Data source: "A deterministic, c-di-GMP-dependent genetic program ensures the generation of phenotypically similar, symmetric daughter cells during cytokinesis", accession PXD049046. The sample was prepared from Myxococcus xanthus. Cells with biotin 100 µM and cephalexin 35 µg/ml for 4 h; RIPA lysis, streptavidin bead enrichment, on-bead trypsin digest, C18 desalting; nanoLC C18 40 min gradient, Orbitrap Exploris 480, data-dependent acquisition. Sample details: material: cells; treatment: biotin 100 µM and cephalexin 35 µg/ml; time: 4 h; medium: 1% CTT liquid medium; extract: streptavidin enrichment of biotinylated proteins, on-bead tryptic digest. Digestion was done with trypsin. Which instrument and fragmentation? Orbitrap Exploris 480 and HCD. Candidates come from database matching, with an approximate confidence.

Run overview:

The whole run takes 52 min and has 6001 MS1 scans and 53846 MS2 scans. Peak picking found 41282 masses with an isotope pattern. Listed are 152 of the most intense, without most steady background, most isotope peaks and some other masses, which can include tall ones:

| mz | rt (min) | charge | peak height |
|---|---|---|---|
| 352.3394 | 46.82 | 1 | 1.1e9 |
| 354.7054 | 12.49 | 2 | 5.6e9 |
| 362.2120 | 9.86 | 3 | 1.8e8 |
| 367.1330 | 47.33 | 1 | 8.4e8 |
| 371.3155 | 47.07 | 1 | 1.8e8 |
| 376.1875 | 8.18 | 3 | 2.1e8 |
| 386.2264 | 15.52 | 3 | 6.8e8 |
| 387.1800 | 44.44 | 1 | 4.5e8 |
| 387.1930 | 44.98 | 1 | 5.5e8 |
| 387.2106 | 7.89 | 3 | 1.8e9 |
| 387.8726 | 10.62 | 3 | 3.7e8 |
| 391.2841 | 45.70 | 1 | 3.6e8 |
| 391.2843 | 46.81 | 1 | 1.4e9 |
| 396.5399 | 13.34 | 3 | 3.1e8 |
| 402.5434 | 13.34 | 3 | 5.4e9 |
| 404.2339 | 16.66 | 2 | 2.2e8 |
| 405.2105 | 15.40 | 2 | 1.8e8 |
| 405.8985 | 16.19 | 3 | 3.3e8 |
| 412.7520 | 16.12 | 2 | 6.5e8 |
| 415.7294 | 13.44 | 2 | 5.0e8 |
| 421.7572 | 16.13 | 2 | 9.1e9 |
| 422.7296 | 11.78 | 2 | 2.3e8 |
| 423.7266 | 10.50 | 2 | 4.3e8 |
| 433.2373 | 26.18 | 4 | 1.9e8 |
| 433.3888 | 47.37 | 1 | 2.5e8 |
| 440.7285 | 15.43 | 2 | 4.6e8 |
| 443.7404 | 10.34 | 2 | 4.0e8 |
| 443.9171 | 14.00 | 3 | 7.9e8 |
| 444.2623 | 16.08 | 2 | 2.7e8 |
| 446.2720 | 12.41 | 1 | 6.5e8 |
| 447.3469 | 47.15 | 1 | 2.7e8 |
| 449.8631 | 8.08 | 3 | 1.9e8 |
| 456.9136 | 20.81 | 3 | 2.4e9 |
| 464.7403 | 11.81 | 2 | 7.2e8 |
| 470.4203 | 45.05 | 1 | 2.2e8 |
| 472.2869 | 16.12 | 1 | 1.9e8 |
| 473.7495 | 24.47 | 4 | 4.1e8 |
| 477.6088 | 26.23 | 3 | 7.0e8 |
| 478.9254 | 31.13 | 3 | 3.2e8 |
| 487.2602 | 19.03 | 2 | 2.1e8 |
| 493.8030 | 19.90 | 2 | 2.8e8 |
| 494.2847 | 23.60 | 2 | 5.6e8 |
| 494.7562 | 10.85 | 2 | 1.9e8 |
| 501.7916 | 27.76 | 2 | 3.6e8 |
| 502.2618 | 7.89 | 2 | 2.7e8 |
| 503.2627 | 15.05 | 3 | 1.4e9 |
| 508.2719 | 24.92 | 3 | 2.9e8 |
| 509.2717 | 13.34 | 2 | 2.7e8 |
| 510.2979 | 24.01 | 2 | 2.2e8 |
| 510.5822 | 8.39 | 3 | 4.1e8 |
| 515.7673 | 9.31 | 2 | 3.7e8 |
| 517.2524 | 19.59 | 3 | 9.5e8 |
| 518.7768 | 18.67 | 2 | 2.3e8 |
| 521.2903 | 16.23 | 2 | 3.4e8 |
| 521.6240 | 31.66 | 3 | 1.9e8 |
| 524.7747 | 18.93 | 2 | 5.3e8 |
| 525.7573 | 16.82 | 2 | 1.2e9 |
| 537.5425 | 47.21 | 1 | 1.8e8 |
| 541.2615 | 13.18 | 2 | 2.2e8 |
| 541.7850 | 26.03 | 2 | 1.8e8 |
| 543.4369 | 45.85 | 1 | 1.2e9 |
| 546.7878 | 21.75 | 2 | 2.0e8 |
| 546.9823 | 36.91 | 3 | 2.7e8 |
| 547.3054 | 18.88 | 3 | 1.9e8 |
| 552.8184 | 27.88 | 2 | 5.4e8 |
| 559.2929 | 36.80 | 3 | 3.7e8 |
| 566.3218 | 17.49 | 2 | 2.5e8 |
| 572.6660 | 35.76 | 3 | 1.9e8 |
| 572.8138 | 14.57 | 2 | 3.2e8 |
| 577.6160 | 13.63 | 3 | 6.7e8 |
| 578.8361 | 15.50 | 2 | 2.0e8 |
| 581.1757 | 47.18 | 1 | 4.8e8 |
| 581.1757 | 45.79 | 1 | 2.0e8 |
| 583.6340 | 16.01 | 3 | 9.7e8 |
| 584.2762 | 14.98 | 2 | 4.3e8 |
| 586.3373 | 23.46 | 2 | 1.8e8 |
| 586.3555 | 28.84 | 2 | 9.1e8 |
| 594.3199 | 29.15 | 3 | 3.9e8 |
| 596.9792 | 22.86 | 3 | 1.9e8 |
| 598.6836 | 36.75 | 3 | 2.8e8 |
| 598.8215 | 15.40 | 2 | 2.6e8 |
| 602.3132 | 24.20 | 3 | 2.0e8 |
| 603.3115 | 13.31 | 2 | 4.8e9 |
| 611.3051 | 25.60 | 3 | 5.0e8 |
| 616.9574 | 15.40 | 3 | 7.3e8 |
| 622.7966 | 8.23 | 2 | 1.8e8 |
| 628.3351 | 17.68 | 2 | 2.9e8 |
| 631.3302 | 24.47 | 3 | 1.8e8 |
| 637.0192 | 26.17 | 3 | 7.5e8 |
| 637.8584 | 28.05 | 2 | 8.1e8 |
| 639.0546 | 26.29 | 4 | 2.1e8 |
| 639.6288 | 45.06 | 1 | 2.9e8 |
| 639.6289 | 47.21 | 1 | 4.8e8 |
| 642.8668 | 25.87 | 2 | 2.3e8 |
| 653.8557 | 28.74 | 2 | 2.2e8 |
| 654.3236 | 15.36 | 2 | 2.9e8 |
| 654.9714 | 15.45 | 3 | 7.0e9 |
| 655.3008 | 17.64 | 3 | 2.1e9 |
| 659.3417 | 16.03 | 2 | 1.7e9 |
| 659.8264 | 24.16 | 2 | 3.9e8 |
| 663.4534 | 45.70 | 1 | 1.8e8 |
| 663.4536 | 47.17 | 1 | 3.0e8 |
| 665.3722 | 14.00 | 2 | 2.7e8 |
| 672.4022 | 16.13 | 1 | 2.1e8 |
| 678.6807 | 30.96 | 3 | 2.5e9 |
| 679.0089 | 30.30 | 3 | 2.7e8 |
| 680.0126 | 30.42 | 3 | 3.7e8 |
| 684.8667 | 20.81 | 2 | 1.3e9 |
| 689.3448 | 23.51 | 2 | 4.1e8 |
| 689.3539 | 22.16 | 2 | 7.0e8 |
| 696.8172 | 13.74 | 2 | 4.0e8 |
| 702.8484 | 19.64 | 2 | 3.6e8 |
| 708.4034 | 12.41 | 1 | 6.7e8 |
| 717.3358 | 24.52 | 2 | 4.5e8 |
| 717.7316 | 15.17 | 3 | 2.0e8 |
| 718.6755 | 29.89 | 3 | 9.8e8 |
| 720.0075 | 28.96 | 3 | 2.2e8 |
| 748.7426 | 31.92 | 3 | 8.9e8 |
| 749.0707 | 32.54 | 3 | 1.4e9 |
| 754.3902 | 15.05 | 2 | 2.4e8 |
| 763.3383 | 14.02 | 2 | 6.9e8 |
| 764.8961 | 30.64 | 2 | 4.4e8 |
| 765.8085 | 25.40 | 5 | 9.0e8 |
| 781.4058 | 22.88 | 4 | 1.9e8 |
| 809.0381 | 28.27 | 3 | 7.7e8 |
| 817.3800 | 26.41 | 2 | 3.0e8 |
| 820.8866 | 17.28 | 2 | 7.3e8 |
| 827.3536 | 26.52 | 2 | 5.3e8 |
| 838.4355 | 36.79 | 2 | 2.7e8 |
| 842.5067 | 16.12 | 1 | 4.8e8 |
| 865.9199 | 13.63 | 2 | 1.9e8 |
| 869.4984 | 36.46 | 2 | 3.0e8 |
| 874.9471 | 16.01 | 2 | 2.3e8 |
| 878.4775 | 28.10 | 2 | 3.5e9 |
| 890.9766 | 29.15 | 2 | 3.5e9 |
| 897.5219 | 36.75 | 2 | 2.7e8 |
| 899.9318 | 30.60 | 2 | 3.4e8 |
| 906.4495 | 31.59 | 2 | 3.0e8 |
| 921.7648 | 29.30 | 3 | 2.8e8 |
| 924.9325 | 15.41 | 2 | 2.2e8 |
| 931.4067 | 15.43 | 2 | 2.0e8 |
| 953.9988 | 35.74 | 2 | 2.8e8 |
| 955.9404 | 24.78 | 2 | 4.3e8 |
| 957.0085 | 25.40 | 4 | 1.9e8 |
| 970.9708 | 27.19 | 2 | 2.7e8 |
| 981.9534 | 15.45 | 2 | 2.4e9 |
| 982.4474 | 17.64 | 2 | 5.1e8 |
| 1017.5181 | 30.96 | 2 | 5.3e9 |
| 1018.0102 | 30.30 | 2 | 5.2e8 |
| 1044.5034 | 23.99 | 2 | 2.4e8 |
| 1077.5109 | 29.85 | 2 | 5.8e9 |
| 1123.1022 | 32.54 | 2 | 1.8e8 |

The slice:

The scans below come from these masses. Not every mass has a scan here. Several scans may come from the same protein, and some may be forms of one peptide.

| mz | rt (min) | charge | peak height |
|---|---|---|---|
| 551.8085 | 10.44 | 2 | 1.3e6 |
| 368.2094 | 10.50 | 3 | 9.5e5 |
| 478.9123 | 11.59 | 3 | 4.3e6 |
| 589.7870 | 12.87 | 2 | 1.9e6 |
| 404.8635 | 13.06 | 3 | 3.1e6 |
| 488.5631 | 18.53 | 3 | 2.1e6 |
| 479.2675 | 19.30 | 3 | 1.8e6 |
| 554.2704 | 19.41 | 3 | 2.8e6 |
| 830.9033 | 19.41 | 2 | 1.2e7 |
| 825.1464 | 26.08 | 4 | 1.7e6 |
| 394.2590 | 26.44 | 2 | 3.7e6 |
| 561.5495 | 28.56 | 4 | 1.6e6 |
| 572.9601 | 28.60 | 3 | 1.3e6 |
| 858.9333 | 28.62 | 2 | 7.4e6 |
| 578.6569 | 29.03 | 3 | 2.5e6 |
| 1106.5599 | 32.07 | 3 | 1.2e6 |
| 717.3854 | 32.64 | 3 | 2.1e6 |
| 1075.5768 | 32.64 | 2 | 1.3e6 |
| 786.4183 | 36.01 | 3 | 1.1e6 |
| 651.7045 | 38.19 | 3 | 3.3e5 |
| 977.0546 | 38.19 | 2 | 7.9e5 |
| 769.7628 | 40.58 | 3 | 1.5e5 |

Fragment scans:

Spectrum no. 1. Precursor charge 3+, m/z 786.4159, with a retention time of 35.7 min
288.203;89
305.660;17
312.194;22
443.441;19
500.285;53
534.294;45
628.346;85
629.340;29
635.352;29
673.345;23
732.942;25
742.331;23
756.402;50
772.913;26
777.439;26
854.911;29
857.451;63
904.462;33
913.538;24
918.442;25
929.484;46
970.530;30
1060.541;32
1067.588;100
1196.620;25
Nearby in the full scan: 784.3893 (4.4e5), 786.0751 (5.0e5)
Peak assignments:
288.203 → y2 +LR
500.285 → y4 +PD
628.346 → y6 +GA
756.402 → y7 +Q
857.451 → y8 +T
970.530 → y9 +L
1067.588 → y10 +P
534.294 → y10^2+
1196.620 → y11 +E
929.484 → b10
1060.541 → b11 +M
312.194 → internal PLT
Shortlist:
- VALTTSGIADMVEPLTQGAPDLR at M+2 - 90%
Source protein: Nonribosomal peptide synthetase (MXAN_4002, Q1D591)

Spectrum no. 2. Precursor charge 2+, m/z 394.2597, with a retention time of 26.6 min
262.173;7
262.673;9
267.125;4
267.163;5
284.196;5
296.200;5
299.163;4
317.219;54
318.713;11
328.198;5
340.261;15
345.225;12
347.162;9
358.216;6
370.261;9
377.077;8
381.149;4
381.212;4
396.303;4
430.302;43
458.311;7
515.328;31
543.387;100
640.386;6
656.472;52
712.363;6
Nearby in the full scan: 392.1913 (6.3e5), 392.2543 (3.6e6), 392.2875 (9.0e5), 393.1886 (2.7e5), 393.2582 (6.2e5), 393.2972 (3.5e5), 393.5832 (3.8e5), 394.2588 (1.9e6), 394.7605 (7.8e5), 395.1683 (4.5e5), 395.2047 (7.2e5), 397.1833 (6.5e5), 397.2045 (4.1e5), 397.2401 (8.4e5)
Peak assignments:
317.219 → y3 +LGK
430.302 → y4 +L
543.387 → y5 +I
656.472 → y6 +L
358.216 → b3 +MLI
284.196 → internal LLG
340.261 → internal LIL
Shortlist:
- MLILLGK - 98%
Source protein: Uncharacterized protein (MXAN_3767, Q1D5X4)

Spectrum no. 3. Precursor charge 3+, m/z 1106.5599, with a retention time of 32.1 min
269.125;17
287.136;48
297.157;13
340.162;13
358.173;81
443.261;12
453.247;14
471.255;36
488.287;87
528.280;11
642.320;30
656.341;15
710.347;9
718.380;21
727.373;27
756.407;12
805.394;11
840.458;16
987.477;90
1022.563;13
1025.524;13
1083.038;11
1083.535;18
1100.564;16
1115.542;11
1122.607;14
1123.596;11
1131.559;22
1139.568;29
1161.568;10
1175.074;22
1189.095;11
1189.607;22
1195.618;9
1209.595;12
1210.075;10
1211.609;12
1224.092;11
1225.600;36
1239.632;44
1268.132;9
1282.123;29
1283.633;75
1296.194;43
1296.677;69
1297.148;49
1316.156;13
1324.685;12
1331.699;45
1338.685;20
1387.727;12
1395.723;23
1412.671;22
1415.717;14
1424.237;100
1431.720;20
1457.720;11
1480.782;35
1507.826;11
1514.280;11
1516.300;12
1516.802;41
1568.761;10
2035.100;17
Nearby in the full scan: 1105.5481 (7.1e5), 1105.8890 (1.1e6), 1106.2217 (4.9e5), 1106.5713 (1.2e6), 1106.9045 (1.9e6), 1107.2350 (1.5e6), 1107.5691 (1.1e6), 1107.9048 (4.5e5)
Peak assignments:
488.287 → y4
718.380 → y6 +TE
987.477 → y9 +PGD
1115.542 → y10 +Q
1283.633 → y12 +PA
642.320 → y12^2+
1412.671 → y13 +E
1568.761 → y15 +GV
1025.524 → y19^2+
1083.038 → y20^2+ +D
1139.568 → y21^2+ +L
1189.095 → y22^2+ +V
1239.632 → y23^2+ +T
1296.194 → y24^2+ +L
1331.699 → y25^2+ +A
1395.723 → y26^2+ +Q
1424.237 → y27^2+ +G
1480.782 → y28^2+ +L
1516.300 → y29^2+ +A
287.136 → b3 +ASQ
358.173 → b4 +A
471.255 → b5 +L
528.280 → b6 +G
656.341 → b7 +Q
727.373 → b8 +A
840.458 → b9 +L
2035.100 → b20
1415.717 → b28^2+
269.125 → b3-H2O
340.162 → b4-H2O
453.247 → b5-H2O
710.347 → b8-NH3
1022.563 → b11-H2O
443.261 → a5
1100.564 → parent-H2O^3+
297.157 → internal PAQ
1083.535 → y20^2+ isotope
Shortlist:
- ASQALGQALTVLDRPVEGVEPAQPGDTEPPFK - 90%
Source protein: Uncharacterized protein (MXAN_3767, Q1D5X4)

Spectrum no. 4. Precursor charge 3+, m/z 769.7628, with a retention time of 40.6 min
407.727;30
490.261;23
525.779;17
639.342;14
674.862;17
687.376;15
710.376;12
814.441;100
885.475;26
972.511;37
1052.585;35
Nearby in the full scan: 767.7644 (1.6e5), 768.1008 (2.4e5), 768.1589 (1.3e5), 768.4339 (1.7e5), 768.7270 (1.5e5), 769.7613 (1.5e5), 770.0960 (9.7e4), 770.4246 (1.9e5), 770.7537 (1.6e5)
Peak assignments:
814.441 → y7
407.727 → y7^2+
885.475 → y8 +A
972.511 → y9 +S
1052.585 → b11
Shortlist:
- LIGELLGPGAMLAVSAPLDTVNR - 60%
Source protein: Polyketide synthase (MXAN_4297, Q1D4F1), if the peptide is right

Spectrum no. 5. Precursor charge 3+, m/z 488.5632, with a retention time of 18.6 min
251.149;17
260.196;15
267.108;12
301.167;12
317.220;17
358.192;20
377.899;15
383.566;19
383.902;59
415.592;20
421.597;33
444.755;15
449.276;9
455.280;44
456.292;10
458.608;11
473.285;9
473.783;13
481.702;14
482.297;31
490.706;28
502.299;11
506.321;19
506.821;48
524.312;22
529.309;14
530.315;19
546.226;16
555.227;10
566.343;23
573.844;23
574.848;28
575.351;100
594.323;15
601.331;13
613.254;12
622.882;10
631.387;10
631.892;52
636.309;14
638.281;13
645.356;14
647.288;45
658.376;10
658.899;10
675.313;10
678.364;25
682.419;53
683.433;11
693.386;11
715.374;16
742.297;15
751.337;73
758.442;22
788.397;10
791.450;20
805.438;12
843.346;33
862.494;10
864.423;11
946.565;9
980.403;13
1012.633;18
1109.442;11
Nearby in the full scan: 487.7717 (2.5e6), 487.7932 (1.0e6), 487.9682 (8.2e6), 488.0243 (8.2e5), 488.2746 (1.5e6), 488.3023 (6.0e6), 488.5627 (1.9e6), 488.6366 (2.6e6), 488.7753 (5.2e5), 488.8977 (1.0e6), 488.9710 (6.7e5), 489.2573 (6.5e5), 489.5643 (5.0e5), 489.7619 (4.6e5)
Peak assignments:
613.254 → y4
742.297 → y5 +E
843.346 → y6 +T
980.403 → y7 +H
490.706 → y7^2+
1109.442 → y8 +E
555.227 → y8^2+
647.288 → y10^2+ +AI
481.702 → y7-H2O^2+
546.226 → y8-H2O^2+
638.281 → y10-H2O^2+
Shortlist:
- AVAIEHTEFMC(+57.02)R - 99%
Source protein: Polyketide synthase (MXAN_4297, Q1D4F1)

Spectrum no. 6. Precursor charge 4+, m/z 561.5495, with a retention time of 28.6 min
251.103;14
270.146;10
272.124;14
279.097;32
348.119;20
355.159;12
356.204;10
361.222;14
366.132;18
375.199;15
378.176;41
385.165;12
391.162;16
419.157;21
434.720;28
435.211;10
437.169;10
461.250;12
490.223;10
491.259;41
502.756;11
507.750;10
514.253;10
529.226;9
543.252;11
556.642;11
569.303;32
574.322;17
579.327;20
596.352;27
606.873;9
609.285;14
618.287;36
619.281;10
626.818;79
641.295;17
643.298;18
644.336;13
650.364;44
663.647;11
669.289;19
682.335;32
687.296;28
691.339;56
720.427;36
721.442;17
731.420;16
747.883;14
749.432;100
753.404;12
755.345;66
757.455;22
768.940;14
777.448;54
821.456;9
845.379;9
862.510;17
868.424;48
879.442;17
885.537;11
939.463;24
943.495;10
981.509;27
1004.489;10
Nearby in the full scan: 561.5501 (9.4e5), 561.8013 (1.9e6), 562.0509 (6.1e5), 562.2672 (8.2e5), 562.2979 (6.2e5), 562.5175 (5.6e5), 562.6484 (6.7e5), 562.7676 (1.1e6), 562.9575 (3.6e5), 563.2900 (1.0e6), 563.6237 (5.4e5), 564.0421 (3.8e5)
Peak assignments:
375.199 → y3 +AER
490.223 → y4 +D
618.287 → y5 +Q
755.345 → y6 +H
378.176 → y6^2+
868.424 → y7 +L
434.720 → y7^2+
981.509 → y8 +I
491.259 → y8^2+
569.303 → y10^2+ +GV
626.818 → y11^2+ +D
691.339 → y12^2+ +E
747.883 → y13^2+ +L
650.364 → b7
749.432 → b8 +V
862.510 → b9 +L
682.335 → y12-H2O^2+
731.420 → b8-H2O
272.124 → internal DGV
Shortlist:
- GIIHTAGVLEDGVILHQDAER - 99%
Source protein: Polyketide synthase (MXAN_4297, Q1D4F1)

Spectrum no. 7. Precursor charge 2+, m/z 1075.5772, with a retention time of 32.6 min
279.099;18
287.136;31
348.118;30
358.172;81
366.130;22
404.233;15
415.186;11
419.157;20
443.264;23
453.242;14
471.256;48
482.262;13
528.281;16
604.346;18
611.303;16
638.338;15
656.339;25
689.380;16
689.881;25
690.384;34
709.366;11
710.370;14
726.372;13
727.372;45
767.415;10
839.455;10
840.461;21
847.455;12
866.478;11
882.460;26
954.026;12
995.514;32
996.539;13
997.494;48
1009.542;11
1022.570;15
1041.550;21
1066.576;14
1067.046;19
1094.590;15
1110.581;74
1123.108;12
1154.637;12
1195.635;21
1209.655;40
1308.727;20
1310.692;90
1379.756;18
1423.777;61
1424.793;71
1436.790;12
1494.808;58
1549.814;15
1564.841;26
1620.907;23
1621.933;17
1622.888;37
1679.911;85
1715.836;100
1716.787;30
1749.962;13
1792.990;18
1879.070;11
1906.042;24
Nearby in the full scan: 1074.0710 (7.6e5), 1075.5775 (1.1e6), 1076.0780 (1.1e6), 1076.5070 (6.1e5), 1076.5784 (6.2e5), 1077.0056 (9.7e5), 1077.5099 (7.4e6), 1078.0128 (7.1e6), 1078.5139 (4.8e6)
Compared with scan 3, the neutral mass is about 1167.52 Da lighter. Shared peaks include that scan's b3, b4, b5, b6, b7, b8 and b9.
Peak assignments:
726.372 → y7
882.460 → y8 +R
997.494 → y9 +D
1110.581 → y10 +L
1209.655 → y11 +V
1310.692 → y12 +T
1423.777 → y13 +L
1494.808 → y14 +A
1622.888 → y15 +Q
1679.911 → y16 +G
1792.990 → y17 +L
996.539 → y19^2+ +QA
287.136 → b3 +ASQ
358.172 → b4 +A
471.256 → b5 +L
528.281 → b6 +G
656.339 → b7 +Q
727.372 → b8 +A
840.461 → b9 +L
1424.793 → b14
1620.907 → b16 +PV
1749.962 → b17 +E
1906.042 → b19 +GV
611.303 → y6-H2O
453.242 → b5-H2O
638.338 → b7-H2O
709.366 → b8-H2O
1022.570 → b11-H2O
866.478 → b17-H2O^2+
1009.542 → b20-NH3^2+
443.264 → a5
1066.576 → parent-H2O^2+
1067.046 → parent-NH3^2+
415.186 → internal EGVE
482.262 → internal PVEGV
Shortlist:
- ASQALGQALTVLDRPVEGVEP - 99%
Source protein: Uncharacterized protein (MXAN_3767, Q1D5X4)

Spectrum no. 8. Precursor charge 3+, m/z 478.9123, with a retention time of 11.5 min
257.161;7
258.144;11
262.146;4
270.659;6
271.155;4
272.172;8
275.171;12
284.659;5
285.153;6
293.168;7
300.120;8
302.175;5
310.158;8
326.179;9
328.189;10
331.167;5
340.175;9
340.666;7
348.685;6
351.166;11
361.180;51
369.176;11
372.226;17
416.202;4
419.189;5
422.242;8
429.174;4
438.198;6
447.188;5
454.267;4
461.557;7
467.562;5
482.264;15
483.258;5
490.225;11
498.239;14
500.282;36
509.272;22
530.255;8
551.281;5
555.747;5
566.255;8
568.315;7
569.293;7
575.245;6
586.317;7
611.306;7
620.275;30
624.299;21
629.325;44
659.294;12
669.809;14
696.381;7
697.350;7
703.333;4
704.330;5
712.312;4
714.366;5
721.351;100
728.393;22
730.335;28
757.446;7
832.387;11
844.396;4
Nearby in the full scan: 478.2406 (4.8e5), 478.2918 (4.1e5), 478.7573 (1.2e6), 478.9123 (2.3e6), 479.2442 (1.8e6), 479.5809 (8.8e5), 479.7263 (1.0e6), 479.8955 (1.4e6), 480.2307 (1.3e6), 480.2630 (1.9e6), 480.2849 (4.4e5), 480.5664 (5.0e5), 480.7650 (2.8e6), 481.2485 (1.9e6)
Peak assignments:
275.171 → y2 +QK
422.242 → y3 +F
509.272 → y4 +S
624.299 → y5 +D
721.351 → y6 +P
361.180 → y6^2+
257.161 → b2 +QK
586.317 → b5 +ELS
258.144 → y2-NH3
704.330 → y6-NH3
832.387 → y7-NH3
416.202 → y7-H2O^2+
369.176 → b3-NH3
482.264 → b4-NH3
569.293 → b5-NH3
284.659 → b5-H2O^2+
285.153 → b5-NH3^2+
697.350 → b6-NH3
348.685 → b6-H2O^2+
498.239 → b9-H2O^2+
300.120 → internal PDS
447.188 → internal PDSF
575.245 → internal PDSFQ
Shortlist:
- QKELSQPDSFQK - 99%
Source protein: Uncharacterized protein (MXAN_3767, Q1D5X4)

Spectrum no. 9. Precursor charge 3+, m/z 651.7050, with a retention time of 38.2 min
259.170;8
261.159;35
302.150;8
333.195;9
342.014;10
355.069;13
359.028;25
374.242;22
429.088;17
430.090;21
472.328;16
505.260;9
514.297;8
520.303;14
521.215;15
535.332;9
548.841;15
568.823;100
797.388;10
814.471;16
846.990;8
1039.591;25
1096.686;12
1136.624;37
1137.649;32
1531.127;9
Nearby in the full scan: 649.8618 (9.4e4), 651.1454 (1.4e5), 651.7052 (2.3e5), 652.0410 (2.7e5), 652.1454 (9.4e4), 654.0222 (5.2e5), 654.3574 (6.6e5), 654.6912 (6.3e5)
Peak assignments:
472.328 → y4
814.471 → y7 +ENV
1039.591 → y9 +PQ
520.303 → y9^2+
1136.624 → y10 +P
568.823 → y10^2+
846.990 → y15^2+
261.159 → b2 +LF
374.242 → b3 +L
Shortlist:
- LFLLMAQPPQENVLALR - 90%
Source protein: Polyketide synthase (MXAN_4297, Q1D4F1)

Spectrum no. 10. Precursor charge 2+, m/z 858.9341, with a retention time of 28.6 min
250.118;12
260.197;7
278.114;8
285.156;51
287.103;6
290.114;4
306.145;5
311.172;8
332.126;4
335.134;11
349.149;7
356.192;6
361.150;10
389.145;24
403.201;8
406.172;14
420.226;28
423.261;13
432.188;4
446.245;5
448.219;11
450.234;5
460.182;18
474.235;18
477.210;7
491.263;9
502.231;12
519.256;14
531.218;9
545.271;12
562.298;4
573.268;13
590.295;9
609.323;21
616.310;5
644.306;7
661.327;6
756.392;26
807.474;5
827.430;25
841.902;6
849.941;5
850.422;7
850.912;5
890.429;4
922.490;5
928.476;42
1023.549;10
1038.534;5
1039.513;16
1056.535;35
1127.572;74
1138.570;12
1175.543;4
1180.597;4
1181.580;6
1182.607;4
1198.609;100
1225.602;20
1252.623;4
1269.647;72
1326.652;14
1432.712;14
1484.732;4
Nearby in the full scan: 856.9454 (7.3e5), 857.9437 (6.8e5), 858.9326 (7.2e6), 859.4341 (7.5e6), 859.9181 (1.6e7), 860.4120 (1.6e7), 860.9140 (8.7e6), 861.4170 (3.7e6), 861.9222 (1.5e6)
Peak assignments:
260.197 → y2 +LK
423.261 → y3 +Y
609.323 → y5 +GE
756.392 → y6 +F
827.430 → y7 +A
928.476 → y8 +T
1056.535 → y9 +Q
1127.572 → y10 +A
1198.609 → y11 +A
1269.647 → y12 +A
1432.712 → y13 +Y
285.156 → b3 +LGN
448.219 → b4 +Y
519.256 → b5 +A
590.295 → b6 +A
661.327 → b7 +A
890.429 → b9 +QT
1038.534 → y9-H2O
1039.513 → y9-NH3
1180.597 → y11-H2O
1181.580 → y11-NH3
1252.623 → y12-NH3
502.231 → b5-NH3
573.268 → b6-NH3
644.306 → b7-NH3
420.226 → a4
491.263 → a5
562.298 → a6
850.422 → parent-NH3^2+
250.118 → internal NY-CO
278.114 → internal NY
306.145 → internal YAA
335.134 → internal GNY
349.149 → internal NYA
406.172 → internal GNYA
Shortlist:
- LGNYAAAQTAFGEYLK - 99%
Source protein: Uncharacterized protein (MXAN_3767, Q1D5X4)
Probably mixed in: FSGTTSDTDSFATLLR, 2+, precursor 859.92. Ions: y7 807.474, y9 1023.549, y10 1138.570, y11 1225.602, y12 1326.652

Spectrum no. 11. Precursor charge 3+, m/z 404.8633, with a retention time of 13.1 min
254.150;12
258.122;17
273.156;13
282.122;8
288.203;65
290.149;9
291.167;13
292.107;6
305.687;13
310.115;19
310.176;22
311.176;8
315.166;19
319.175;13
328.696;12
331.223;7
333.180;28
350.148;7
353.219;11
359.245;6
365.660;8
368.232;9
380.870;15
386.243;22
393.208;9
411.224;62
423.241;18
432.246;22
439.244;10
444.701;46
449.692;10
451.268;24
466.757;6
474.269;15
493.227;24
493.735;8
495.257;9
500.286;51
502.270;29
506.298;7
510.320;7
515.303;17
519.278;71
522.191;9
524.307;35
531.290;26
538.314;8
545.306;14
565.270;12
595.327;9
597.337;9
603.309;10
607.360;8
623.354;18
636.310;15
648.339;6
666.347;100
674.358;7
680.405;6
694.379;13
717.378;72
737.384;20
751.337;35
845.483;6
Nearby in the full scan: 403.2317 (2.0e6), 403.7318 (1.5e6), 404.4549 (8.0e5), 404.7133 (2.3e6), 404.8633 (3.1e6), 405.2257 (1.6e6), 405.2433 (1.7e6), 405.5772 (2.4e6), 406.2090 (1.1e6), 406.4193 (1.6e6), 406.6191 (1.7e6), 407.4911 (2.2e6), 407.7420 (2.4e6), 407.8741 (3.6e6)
Peak assignments:
290.149 → y2 +DR
565.270 → y5 +AGF
636.310 → y6 +A
751.337 → y7 +D
444.701 → y8^2+ +H
493.227 → y9^2+ +P
Shortlist:
- LNPHDAAGFDR - 90%
Source protein: Polyketide synthase (MXAN_4297, Q1D4F1)

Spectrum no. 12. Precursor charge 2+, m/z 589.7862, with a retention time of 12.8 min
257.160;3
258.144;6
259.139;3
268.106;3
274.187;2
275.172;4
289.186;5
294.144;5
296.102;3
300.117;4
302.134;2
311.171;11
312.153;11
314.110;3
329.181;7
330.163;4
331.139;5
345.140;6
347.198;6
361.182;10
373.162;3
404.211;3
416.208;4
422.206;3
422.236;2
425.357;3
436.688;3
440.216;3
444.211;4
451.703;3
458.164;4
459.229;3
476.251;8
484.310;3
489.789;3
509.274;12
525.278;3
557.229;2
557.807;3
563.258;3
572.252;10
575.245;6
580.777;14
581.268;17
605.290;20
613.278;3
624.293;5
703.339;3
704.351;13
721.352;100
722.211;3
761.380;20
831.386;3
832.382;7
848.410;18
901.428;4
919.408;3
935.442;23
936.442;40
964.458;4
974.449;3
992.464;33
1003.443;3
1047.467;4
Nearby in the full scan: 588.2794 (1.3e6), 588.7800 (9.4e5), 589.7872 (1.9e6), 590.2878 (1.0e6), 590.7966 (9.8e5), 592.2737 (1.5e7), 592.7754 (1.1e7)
Against scan 8, this peptide measures about 256.16 Da lighter. The peaks in common include scan 8's y2, y3, y4, y5, y6 and y6^2+. Moved by the same mass: scan 8's b5 to 330.163 (b3 here).
Peak assignments:
275.172 → y2 +QK
422.236 → y3 +F
509.274 → y4 +S
624.293 → y5 +D
721.352 → y6 +P
361.182 → y6^2+
936.442 → y8 +SQ
330.163 → b3 +ELS
257.160 → y2-H2O
258.144 → y2-NH3
703.339 → y6-H2O
831.386 → y7-H2O
832.382 → y7-NH3
416.208 → y7-H2O^2+
919.408 → y8-NH3
312.153 → b3-H2O
440.216 → b4-H2O
580.777 → parent-H2O^2+
581.268 → parent-NH3^2+
300.117 → internal PDS
311.171 → internal LSQ-H2O
329.181 → internal LSQ
575.245 → internal PDSFQ
Shortlist:
- ELSQPDSFQK - 99%
Source protein: Uncharacterized protein (MXAN_3767, Q1D5X4)

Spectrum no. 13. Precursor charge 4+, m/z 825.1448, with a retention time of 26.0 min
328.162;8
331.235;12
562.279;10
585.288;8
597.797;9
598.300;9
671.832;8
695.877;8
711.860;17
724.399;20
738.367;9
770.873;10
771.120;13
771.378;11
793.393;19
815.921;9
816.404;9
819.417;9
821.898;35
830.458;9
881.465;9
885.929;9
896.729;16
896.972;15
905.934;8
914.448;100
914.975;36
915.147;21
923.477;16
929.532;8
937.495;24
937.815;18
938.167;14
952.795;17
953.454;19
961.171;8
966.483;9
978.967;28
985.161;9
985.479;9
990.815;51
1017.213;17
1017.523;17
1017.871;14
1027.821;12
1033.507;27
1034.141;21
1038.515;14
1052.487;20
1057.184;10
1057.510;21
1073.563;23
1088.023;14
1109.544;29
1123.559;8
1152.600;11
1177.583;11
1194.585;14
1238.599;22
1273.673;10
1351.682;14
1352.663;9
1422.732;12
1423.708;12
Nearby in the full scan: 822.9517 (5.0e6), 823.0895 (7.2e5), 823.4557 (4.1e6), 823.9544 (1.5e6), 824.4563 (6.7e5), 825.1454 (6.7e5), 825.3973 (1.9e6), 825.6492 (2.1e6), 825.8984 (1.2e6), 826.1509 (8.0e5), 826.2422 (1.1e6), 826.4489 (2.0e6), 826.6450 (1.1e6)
Peak assignments:
331.235 → y3 +AIK
738.367 → y6 +YED
1038.515 → y9 +DGK
1109.544 → y10 +A
1238.599 → y11 +E
1351.682 → y12 +L
1422.732 → y13 +A
711.860 → y13^2+
793.393 → y14^2+ +Y
821.898 → y15^2+ +G
885.929 → y16^2+ +Q
914.448 → y17^2+ +G
978.967 → y18^2+ +E
1052.487 → y19^2+ +F
1088.023 → y20^2+ +A
952.795 → y26^3+
990.815 → y27^3+ +N
1033.507 → y28^3+ +Q
1057.184 → y29^3+ +A
328.162 → b4
923.477 → b9
1123.559 → b11 +AE
562.279 → b11^2+
1194.585 → b12 +A
597.797 → b12^2+
905.934 → y17-NH3^2+
1177.583 → b12-NH3
598.300 → b12^2+ isotope
1057.510 → y29^3+ isotope
Shortlist:
- GAAQNDPLRAEAFEGQGYALEADGKYEDAIK - 99%
Source protein: Uncharacterized protein (MXAN_3767, Q1D5X4)

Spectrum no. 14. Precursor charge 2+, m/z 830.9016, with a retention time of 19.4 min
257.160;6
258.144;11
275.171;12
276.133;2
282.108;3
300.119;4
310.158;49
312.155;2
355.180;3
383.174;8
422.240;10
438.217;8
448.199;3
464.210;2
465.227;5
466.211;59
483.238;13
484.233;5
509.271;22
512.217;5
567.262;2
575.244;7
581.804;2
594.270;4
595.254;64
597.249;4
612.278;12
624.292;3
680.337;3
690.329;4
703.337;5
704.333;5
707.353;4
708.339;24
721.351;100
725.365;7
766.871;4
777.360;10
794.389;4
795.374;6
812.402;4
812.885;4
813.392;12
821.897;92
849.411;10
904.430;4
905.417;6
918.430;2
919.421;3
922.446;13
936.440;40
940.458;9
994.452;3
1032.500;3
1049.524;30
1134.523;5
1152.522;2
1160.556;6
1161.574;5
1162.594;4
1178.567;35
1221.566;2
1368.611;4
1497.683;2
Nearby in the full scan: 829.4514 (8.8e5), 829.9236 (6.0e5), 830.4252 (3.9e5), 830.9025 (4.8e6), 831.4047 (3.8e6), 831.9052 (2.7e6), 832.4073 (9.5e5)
Compared with scan 8, this peptide measures about 226.07 Da heavier. Recurring here: that scan's y2, y3, y4, y5 and y6. Moved by the same mass: scan 8's b2 to 483.238, b5 to 812.402.
Peak assignments:
275.171 → y2 +QK
422.240 → y3 +F
509.271 → y4 +S
624.292 → y5 +D
721.351 → y6 +P
849.411 → y7 +Q
936.440 → y8 +S
1049.524 → y9 +L
1178.567 → y10 +E
766.871 → y11^2+ +K(+226.08)
483.238 → b2 +QK(+226.08)
612.278 → b3 +E
725.365 → b4 +L
812.402 → b5 +S
940.458 → b6 +Q
1152.522 → b8 +PD
257.160 → y2-H2O
258.144 → y2-NH3
703.337 → y6-H2O
918.430 → y8-H2O
919.421 → y8-NH3
1032.500 → y9-NH3
1160.556 → y10-H2O
465.227 → b2-H2O
466.211 → b2-NH3
594.270 → b3-H2O
595.254 → b3-NH3
707.353 → b4-H2O
708.339 → b4-NH3
794.389 → b5-H2O
795.374 → b5-NH3
922.446 → b6-H2O
1134.523 → b8-H2O
1221.566 → b9-H2O
1368.611 → b10-H2O
821.897 → parent-H2O^2+
276.133 → internal FQ
282.108 → internal PDS-H2O
300.119 → internal PDS
575.244 → internal PDSFQ
Shortlist:
- QK(+226.08)ELSQPDSFQK - 90%
Source protein: Uncharacterized protein (MXAN_3767, Q1D5X4)

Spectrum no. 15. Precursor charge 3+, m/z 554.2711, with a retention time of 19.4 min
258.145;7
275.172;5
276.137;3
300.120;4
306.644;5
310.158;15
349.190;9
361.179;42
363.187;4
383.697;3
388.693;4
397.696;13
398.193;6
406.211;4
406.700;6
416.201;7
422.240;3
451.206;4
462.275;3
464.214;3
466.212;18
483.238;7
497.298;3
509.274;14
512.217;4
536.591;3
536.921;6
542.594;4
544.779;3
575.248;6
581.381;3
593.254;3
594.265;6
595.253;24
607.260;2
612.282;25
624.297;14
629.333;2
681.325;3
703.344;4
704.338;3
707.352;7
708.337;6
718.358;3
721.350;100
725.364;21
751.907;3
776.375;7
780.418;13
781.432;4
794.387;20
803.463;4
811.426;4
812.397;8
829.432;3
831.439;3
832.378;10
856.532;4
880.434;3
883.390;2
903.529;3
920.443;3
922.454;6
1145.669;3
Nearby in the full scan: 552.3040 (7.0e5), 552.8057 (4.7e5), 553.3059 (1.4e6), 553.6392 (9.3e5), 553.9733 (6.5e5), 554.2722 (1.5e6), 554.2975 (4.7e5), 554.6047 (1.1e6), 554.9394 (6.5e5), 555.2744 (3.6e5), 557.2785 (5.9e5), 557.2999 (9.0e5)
Same neutral mass as scan 14, at another charge and at about the same time. Shared peaks include that scan's b3, b4, b5, y2, y3, y4, y5 and y6.
Peak assignments:
275.172 → y2 +QK
422.240 → y3 +F
509.274 → y4 +S
624.297 → y5 +D
721.350 → y6 +P
361.179 → y6^2+
483.238 → b2 +QK(+226.08)
612.282 → b3 +E
306.644 → b3^2+
725.364 → b4 +L
363.187 → b4^2+
812.397 → b5 +S
406.700 → b5^2+
258.145 → y2-NH3
703.344 → y6-H2O
832.378 → y7-NH3
416.201 → y7-H2O^2+
466.212 → b2-NH3
594.265 → b3-H2O
595.253 → b3-NH3
707.352 → b4-H2O
708.337 → b4-NH3
794.387 → b5-H2O
397.696 → b5-H2O^2+
398.193 → b5-NH3^2+
922.454 → b6-H2O
276.137 → internal FQ
300.120 → internal PDS
575.248 → internal PDSFQ
Shortlist:
- QK(+226.08)ELSQPDSFQK - 90%
Source protein: Uncharacterized protein (MXAN_3767, Q1D5X4)

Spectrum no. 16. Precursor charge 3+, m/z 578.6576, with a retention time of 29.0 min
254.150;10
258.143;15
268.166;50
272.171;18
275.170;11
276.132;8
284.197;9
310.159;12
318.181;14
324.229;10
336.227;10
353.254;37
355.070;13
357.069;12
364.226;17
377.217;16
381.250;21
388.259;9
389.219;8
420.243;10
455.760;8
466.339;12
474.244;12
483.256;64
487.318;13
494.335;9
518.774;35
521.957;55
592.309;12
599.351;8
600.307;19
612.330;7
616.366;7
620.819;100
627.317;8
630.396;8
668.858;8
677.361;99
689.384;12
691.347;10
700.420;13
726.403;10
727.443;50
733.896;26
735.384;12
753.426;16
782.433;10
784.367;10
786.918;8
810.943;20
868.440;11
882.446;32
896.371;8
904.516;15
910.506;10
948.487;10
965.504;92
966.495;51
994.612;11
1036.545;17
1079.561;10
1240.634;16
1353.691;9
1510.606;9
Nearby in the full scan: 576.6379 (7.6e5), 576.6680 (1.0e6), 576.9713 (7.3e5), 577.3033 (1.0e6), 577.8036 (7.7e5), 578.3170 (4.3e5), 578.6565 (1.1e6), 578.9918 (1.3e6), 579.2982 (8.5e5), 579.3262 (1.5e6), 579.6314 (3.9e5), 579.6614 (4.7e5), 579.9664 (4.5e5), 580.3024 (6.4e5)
Peak assignments:
275.170 → y2 +QK
388.259 → y3 +L
487.318 → y4 +V
616.366 → y5 +E
753.426 → y6 +H
377.217 → y6^2+
965.504 → y8 +PD
483.256 → y8^2+
1036.545 → y9 +A
518.774 → y9^2+
592.309 → y10^2+ +F
1240.634 → y11 +G
620.819 → y11^2+
677.361 → y12^2+ +L
733.896 → y13^2+ +L
782.433 → y14^2+ +P
521.957 → y14^3+
810.943 → y15^2+ +G
268.166 → b3 +LGP
381.250 → b4 +L
494.335 → b5 +L
258.143 → y2-NH3
948.487 → y8-NH3
353.254 → a4
466.339 → a5
276.132 → internal GFA
284.197 → internal LLG
318.181 → internal LGF
324.229 → internal PLL
389.219 → internal LGFA
599.351 → internal PLLGFA
Shortlist:
- LGPLLGFAPDHEVLQK - 99%
Source protein: Polyketide synthase (MXAN_4297, Q1D4F1)

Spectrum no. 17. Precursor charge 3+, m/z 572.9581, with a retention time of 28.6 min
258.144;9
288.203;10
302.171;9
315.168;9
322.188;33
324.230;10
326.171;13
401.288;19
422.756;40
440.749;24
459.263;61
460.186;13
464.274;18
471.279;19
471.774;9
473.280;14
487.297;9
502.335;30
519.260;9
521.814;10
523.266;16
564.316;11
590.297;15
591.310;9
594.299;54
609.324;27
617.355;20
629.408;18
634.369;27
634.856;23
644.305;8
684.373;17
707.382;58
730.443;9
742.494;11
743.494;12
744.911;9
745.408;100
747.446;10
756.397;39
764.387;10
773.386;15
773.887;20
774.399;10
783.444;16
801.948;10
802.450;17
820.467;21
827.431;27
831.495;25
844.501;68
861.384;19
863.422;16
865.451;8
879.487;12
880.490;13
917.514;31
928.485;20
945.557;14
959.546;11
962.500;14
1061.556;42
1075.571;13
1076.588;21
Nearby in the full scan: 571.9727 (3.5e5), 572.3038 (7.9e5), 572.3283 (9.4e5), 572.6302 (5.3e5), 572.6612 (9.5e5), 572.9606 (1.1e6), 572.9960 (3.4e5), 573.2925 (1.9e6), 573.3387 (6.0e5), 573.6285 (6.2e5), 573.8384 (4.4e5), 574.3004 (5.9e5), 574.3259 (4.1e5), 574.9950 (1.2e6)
The same neutral mass as scan 10, at another charge and at about the same time. The peaks in common include that scan's b5, b6, y5, y6, y7 and y8.
Peak assignments:
609.324 → y5
756.397 → y6 +F
827.431 → y7 +A
928.485 → y8 +T
773.887 → y14^2+
519.260 → b5
590.297 → b6 +A
591.310 → y5-H2O
644.305 → b7-NH3
Shortlist:
- LGNYAAAQTAFGEYLK - 90%
Source protein: Uncharacterized protein (MXAN_3767, Q1D5X4)

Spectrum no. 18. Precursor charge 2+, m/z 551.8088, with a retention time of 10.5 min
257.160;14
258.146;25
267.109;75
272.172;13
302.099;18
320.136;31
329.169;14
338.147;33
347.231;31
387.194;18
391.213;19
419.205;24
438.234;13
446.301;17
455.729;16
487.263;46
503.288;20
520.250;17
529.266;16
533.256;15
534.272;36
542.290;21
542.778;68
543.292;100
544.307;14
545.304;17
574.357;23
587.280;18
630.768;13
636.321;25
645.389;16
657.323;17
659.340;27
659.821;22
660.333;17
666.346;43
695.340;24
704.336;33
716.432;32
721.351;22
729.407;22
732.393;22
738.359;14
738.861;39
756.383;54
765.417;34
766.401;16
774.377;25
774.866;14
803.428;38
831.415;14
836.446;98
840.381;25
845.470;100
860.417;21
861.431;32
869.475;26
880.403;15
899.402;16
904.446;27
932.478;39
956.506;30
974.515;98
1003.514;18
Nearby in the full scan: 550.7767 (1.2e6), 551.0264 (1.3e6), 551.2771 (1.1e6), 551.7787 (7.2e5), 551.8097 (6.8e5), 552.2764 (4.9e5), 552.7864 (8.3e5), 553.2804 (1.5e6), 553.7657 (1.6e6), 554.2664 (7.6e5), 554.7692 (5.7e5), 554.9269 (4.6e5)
Peak assignments:
347.231 → y3 +LSK
446.301 → y4 +V
574.357 → y5 +Q
645.389 → y6 +A
716.432 → y7 +A
845.470 → y8 +E
974.515 → y9 +E
258.146 → b2 +KE
387.194 → b3 +E
529.266 → b5 +AA
657.323 → b6 +Q
329.169 → b6^2+
756.383 → b7 +V
869.475 → b8 +L
956.506 → b9 +S
543.292 → parent-NH3^2+
Shortlist:
- KEEAAQVLSK - 99%
Source protein: Uncharacterized protein (MXAN_3767, Q1D5X4)

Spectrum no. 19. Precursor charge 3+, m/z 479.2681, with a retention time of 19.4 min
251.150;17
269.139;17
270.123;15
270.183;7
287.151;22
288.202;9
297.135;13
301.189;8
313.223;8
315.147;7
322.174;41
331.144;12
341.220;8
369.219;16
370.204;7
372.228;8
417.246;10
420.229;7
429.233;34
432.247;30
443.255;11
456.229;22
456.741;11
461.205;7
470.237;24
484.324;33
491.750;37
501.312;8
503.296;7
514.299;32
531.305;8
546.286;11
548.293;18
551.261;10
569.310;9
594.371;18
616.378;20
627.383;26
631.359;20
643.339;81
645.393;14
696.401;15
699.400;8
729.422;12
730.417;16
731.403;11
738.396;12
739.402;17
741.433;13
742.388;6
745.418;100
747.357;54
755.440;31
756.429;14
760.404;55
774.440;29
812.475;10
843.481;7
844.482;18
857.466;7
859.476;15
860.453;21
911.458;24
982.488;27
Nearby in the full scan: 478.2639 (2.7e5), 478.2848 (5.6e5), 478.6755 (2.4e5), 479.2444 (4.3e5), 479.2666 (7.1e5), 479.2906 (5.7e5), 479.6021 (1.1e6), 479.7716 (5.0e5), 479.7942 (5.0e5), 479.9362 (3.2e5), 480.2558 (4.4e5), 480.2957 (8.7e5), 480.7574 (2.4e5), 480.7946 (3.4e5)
Peak assignments:
432.247 → y4
569.310 → y5 +H
739.402 → y7 +GL
370.204 → y7^2+
911.458 → y9 +GD
456.229 → y9^2+
982.488 → y10 +A
491.750 → y10^2+
548.293 → y11^2+ +L
341.220 → b4
313.223 → a4
Shortlist:
- AGVLLAGDGLHPSTK - 90%
Source protein: YciI family protein (HNV28_29560, A0A7Y4MU82)

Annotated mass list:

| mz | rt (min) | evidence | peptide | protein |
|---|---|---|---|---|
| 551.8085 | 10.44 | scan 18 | KEEAAQVLSK | Uncharacterized protein (Q1D5X4) |
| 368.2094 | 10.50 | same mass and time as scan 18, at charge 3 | KEEAAQVLSK | Uncharacterized protein (Q1D5X4) |
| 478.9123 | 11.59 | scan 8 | QKELSQPDSFQK | Uncharacterized protein (Q1D5X4) |
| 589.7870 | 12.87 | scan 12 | ELSQPDSFQK | Uncharacterized protein (Q1D5X4) |
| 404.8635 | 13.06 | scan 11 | LNPHDAAGFDR | Polyketide synthase (Q1D4F1) |
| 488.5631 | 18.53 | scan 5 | AVAIEHTEFMC(+57.02)R | Polyketide synthase (Q1D4F1) |
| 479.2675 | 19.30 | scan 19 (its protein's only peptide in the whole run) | AGVLLAGDGLHPSTK | YciI family protein (A0A7Y4MU82) (rests on one peptide) |
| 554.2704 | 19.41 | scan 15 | QK(+226.08)ELSQPDSFQK | Uncharacterized protein (Q1D5X4) |
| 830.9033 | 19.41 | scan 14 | QK(+226.08)ELSQPDSFQK | Uncharacterized protein (Q1D5X4) |
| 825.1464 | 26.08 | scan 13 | GAAQNDPLRAEAFEGQGYALEADGKYEDAIK | Uncharacterized protein (Q1D5X4) |
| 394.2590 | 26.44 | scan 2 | MLILLGK | Uncharacterized protein (Q1D5X4) |
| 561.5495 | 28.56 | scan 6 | GIIHTAGVLEDGVILHQDAER | Polyketide synthase (Q1D4F1) |
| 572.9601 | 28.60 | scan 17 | LGNYAAAQTAFGEYLK | Uncharacterized protein (Q1D5X4) |
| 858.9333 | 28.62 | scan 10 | LGNYAAAQTAFGEYLK | Uncharacterized protein (Q1D5X4) |
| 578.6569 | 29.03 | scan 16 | LGPLLGFAPDHEVLQK | Polyketide synthase (Q1D4F1) |
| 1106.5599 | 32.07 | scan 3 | ASQALGQALTVLDRPVEGVEPAQPGDTEPPFK | Uncharacterized protein (Q1D5X4) |
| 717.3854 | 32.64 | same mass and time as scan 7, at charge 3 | ASQALGQALTVLDRPVEGVEP | Uncharacterized protein (Q1D5X4) |
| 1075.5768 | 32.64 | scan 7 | ASQALGQALTVLDRPVEGVEP | Uncharacterized protein (Q1D5X4) |
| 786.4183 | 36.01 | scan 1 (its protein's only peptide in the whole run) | VALTTSGIADMVEPLTQGAPDLR at M+2 | Nonribosomal peptide synthetase (Q1D591) (rests on one peptide) |
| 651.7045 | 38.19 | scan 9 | LFLLMAQPPQENVLALR | Polyketide synthase (Q1D4F1) |
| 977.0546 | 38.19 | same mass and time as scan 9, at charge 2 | LFLLMAQPPQENVLALR | Polyketide synthase (Q1D4F1) |
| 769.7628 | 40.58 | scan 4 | LIGELLGPGAMLAVSAPLDTVNR (uncertain) | Polyketide synthase (Q1D4F1), if the peptide is right |

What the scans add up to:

- Scans 2, 3, 7, 8, 10, 12, 13, 14, 15, 17 and 18: 8 peptides of Uncharacterized protein (MXAN_3767, Q1D5X4). These scans cover residues 12-23, 67-98, 138-184 and 208-224 of its 267 residues.
- Scans 5, 6, 9, 11 and 16: 5 peptides of Polyketide synthase (MXAN_4297, Q1D4F1). These scans cover residues 1294-1304, 1388-1399, 1413-1429, 1539-1559 and 1740-1755 of its 1829 residues. Scan 4 may belong here too.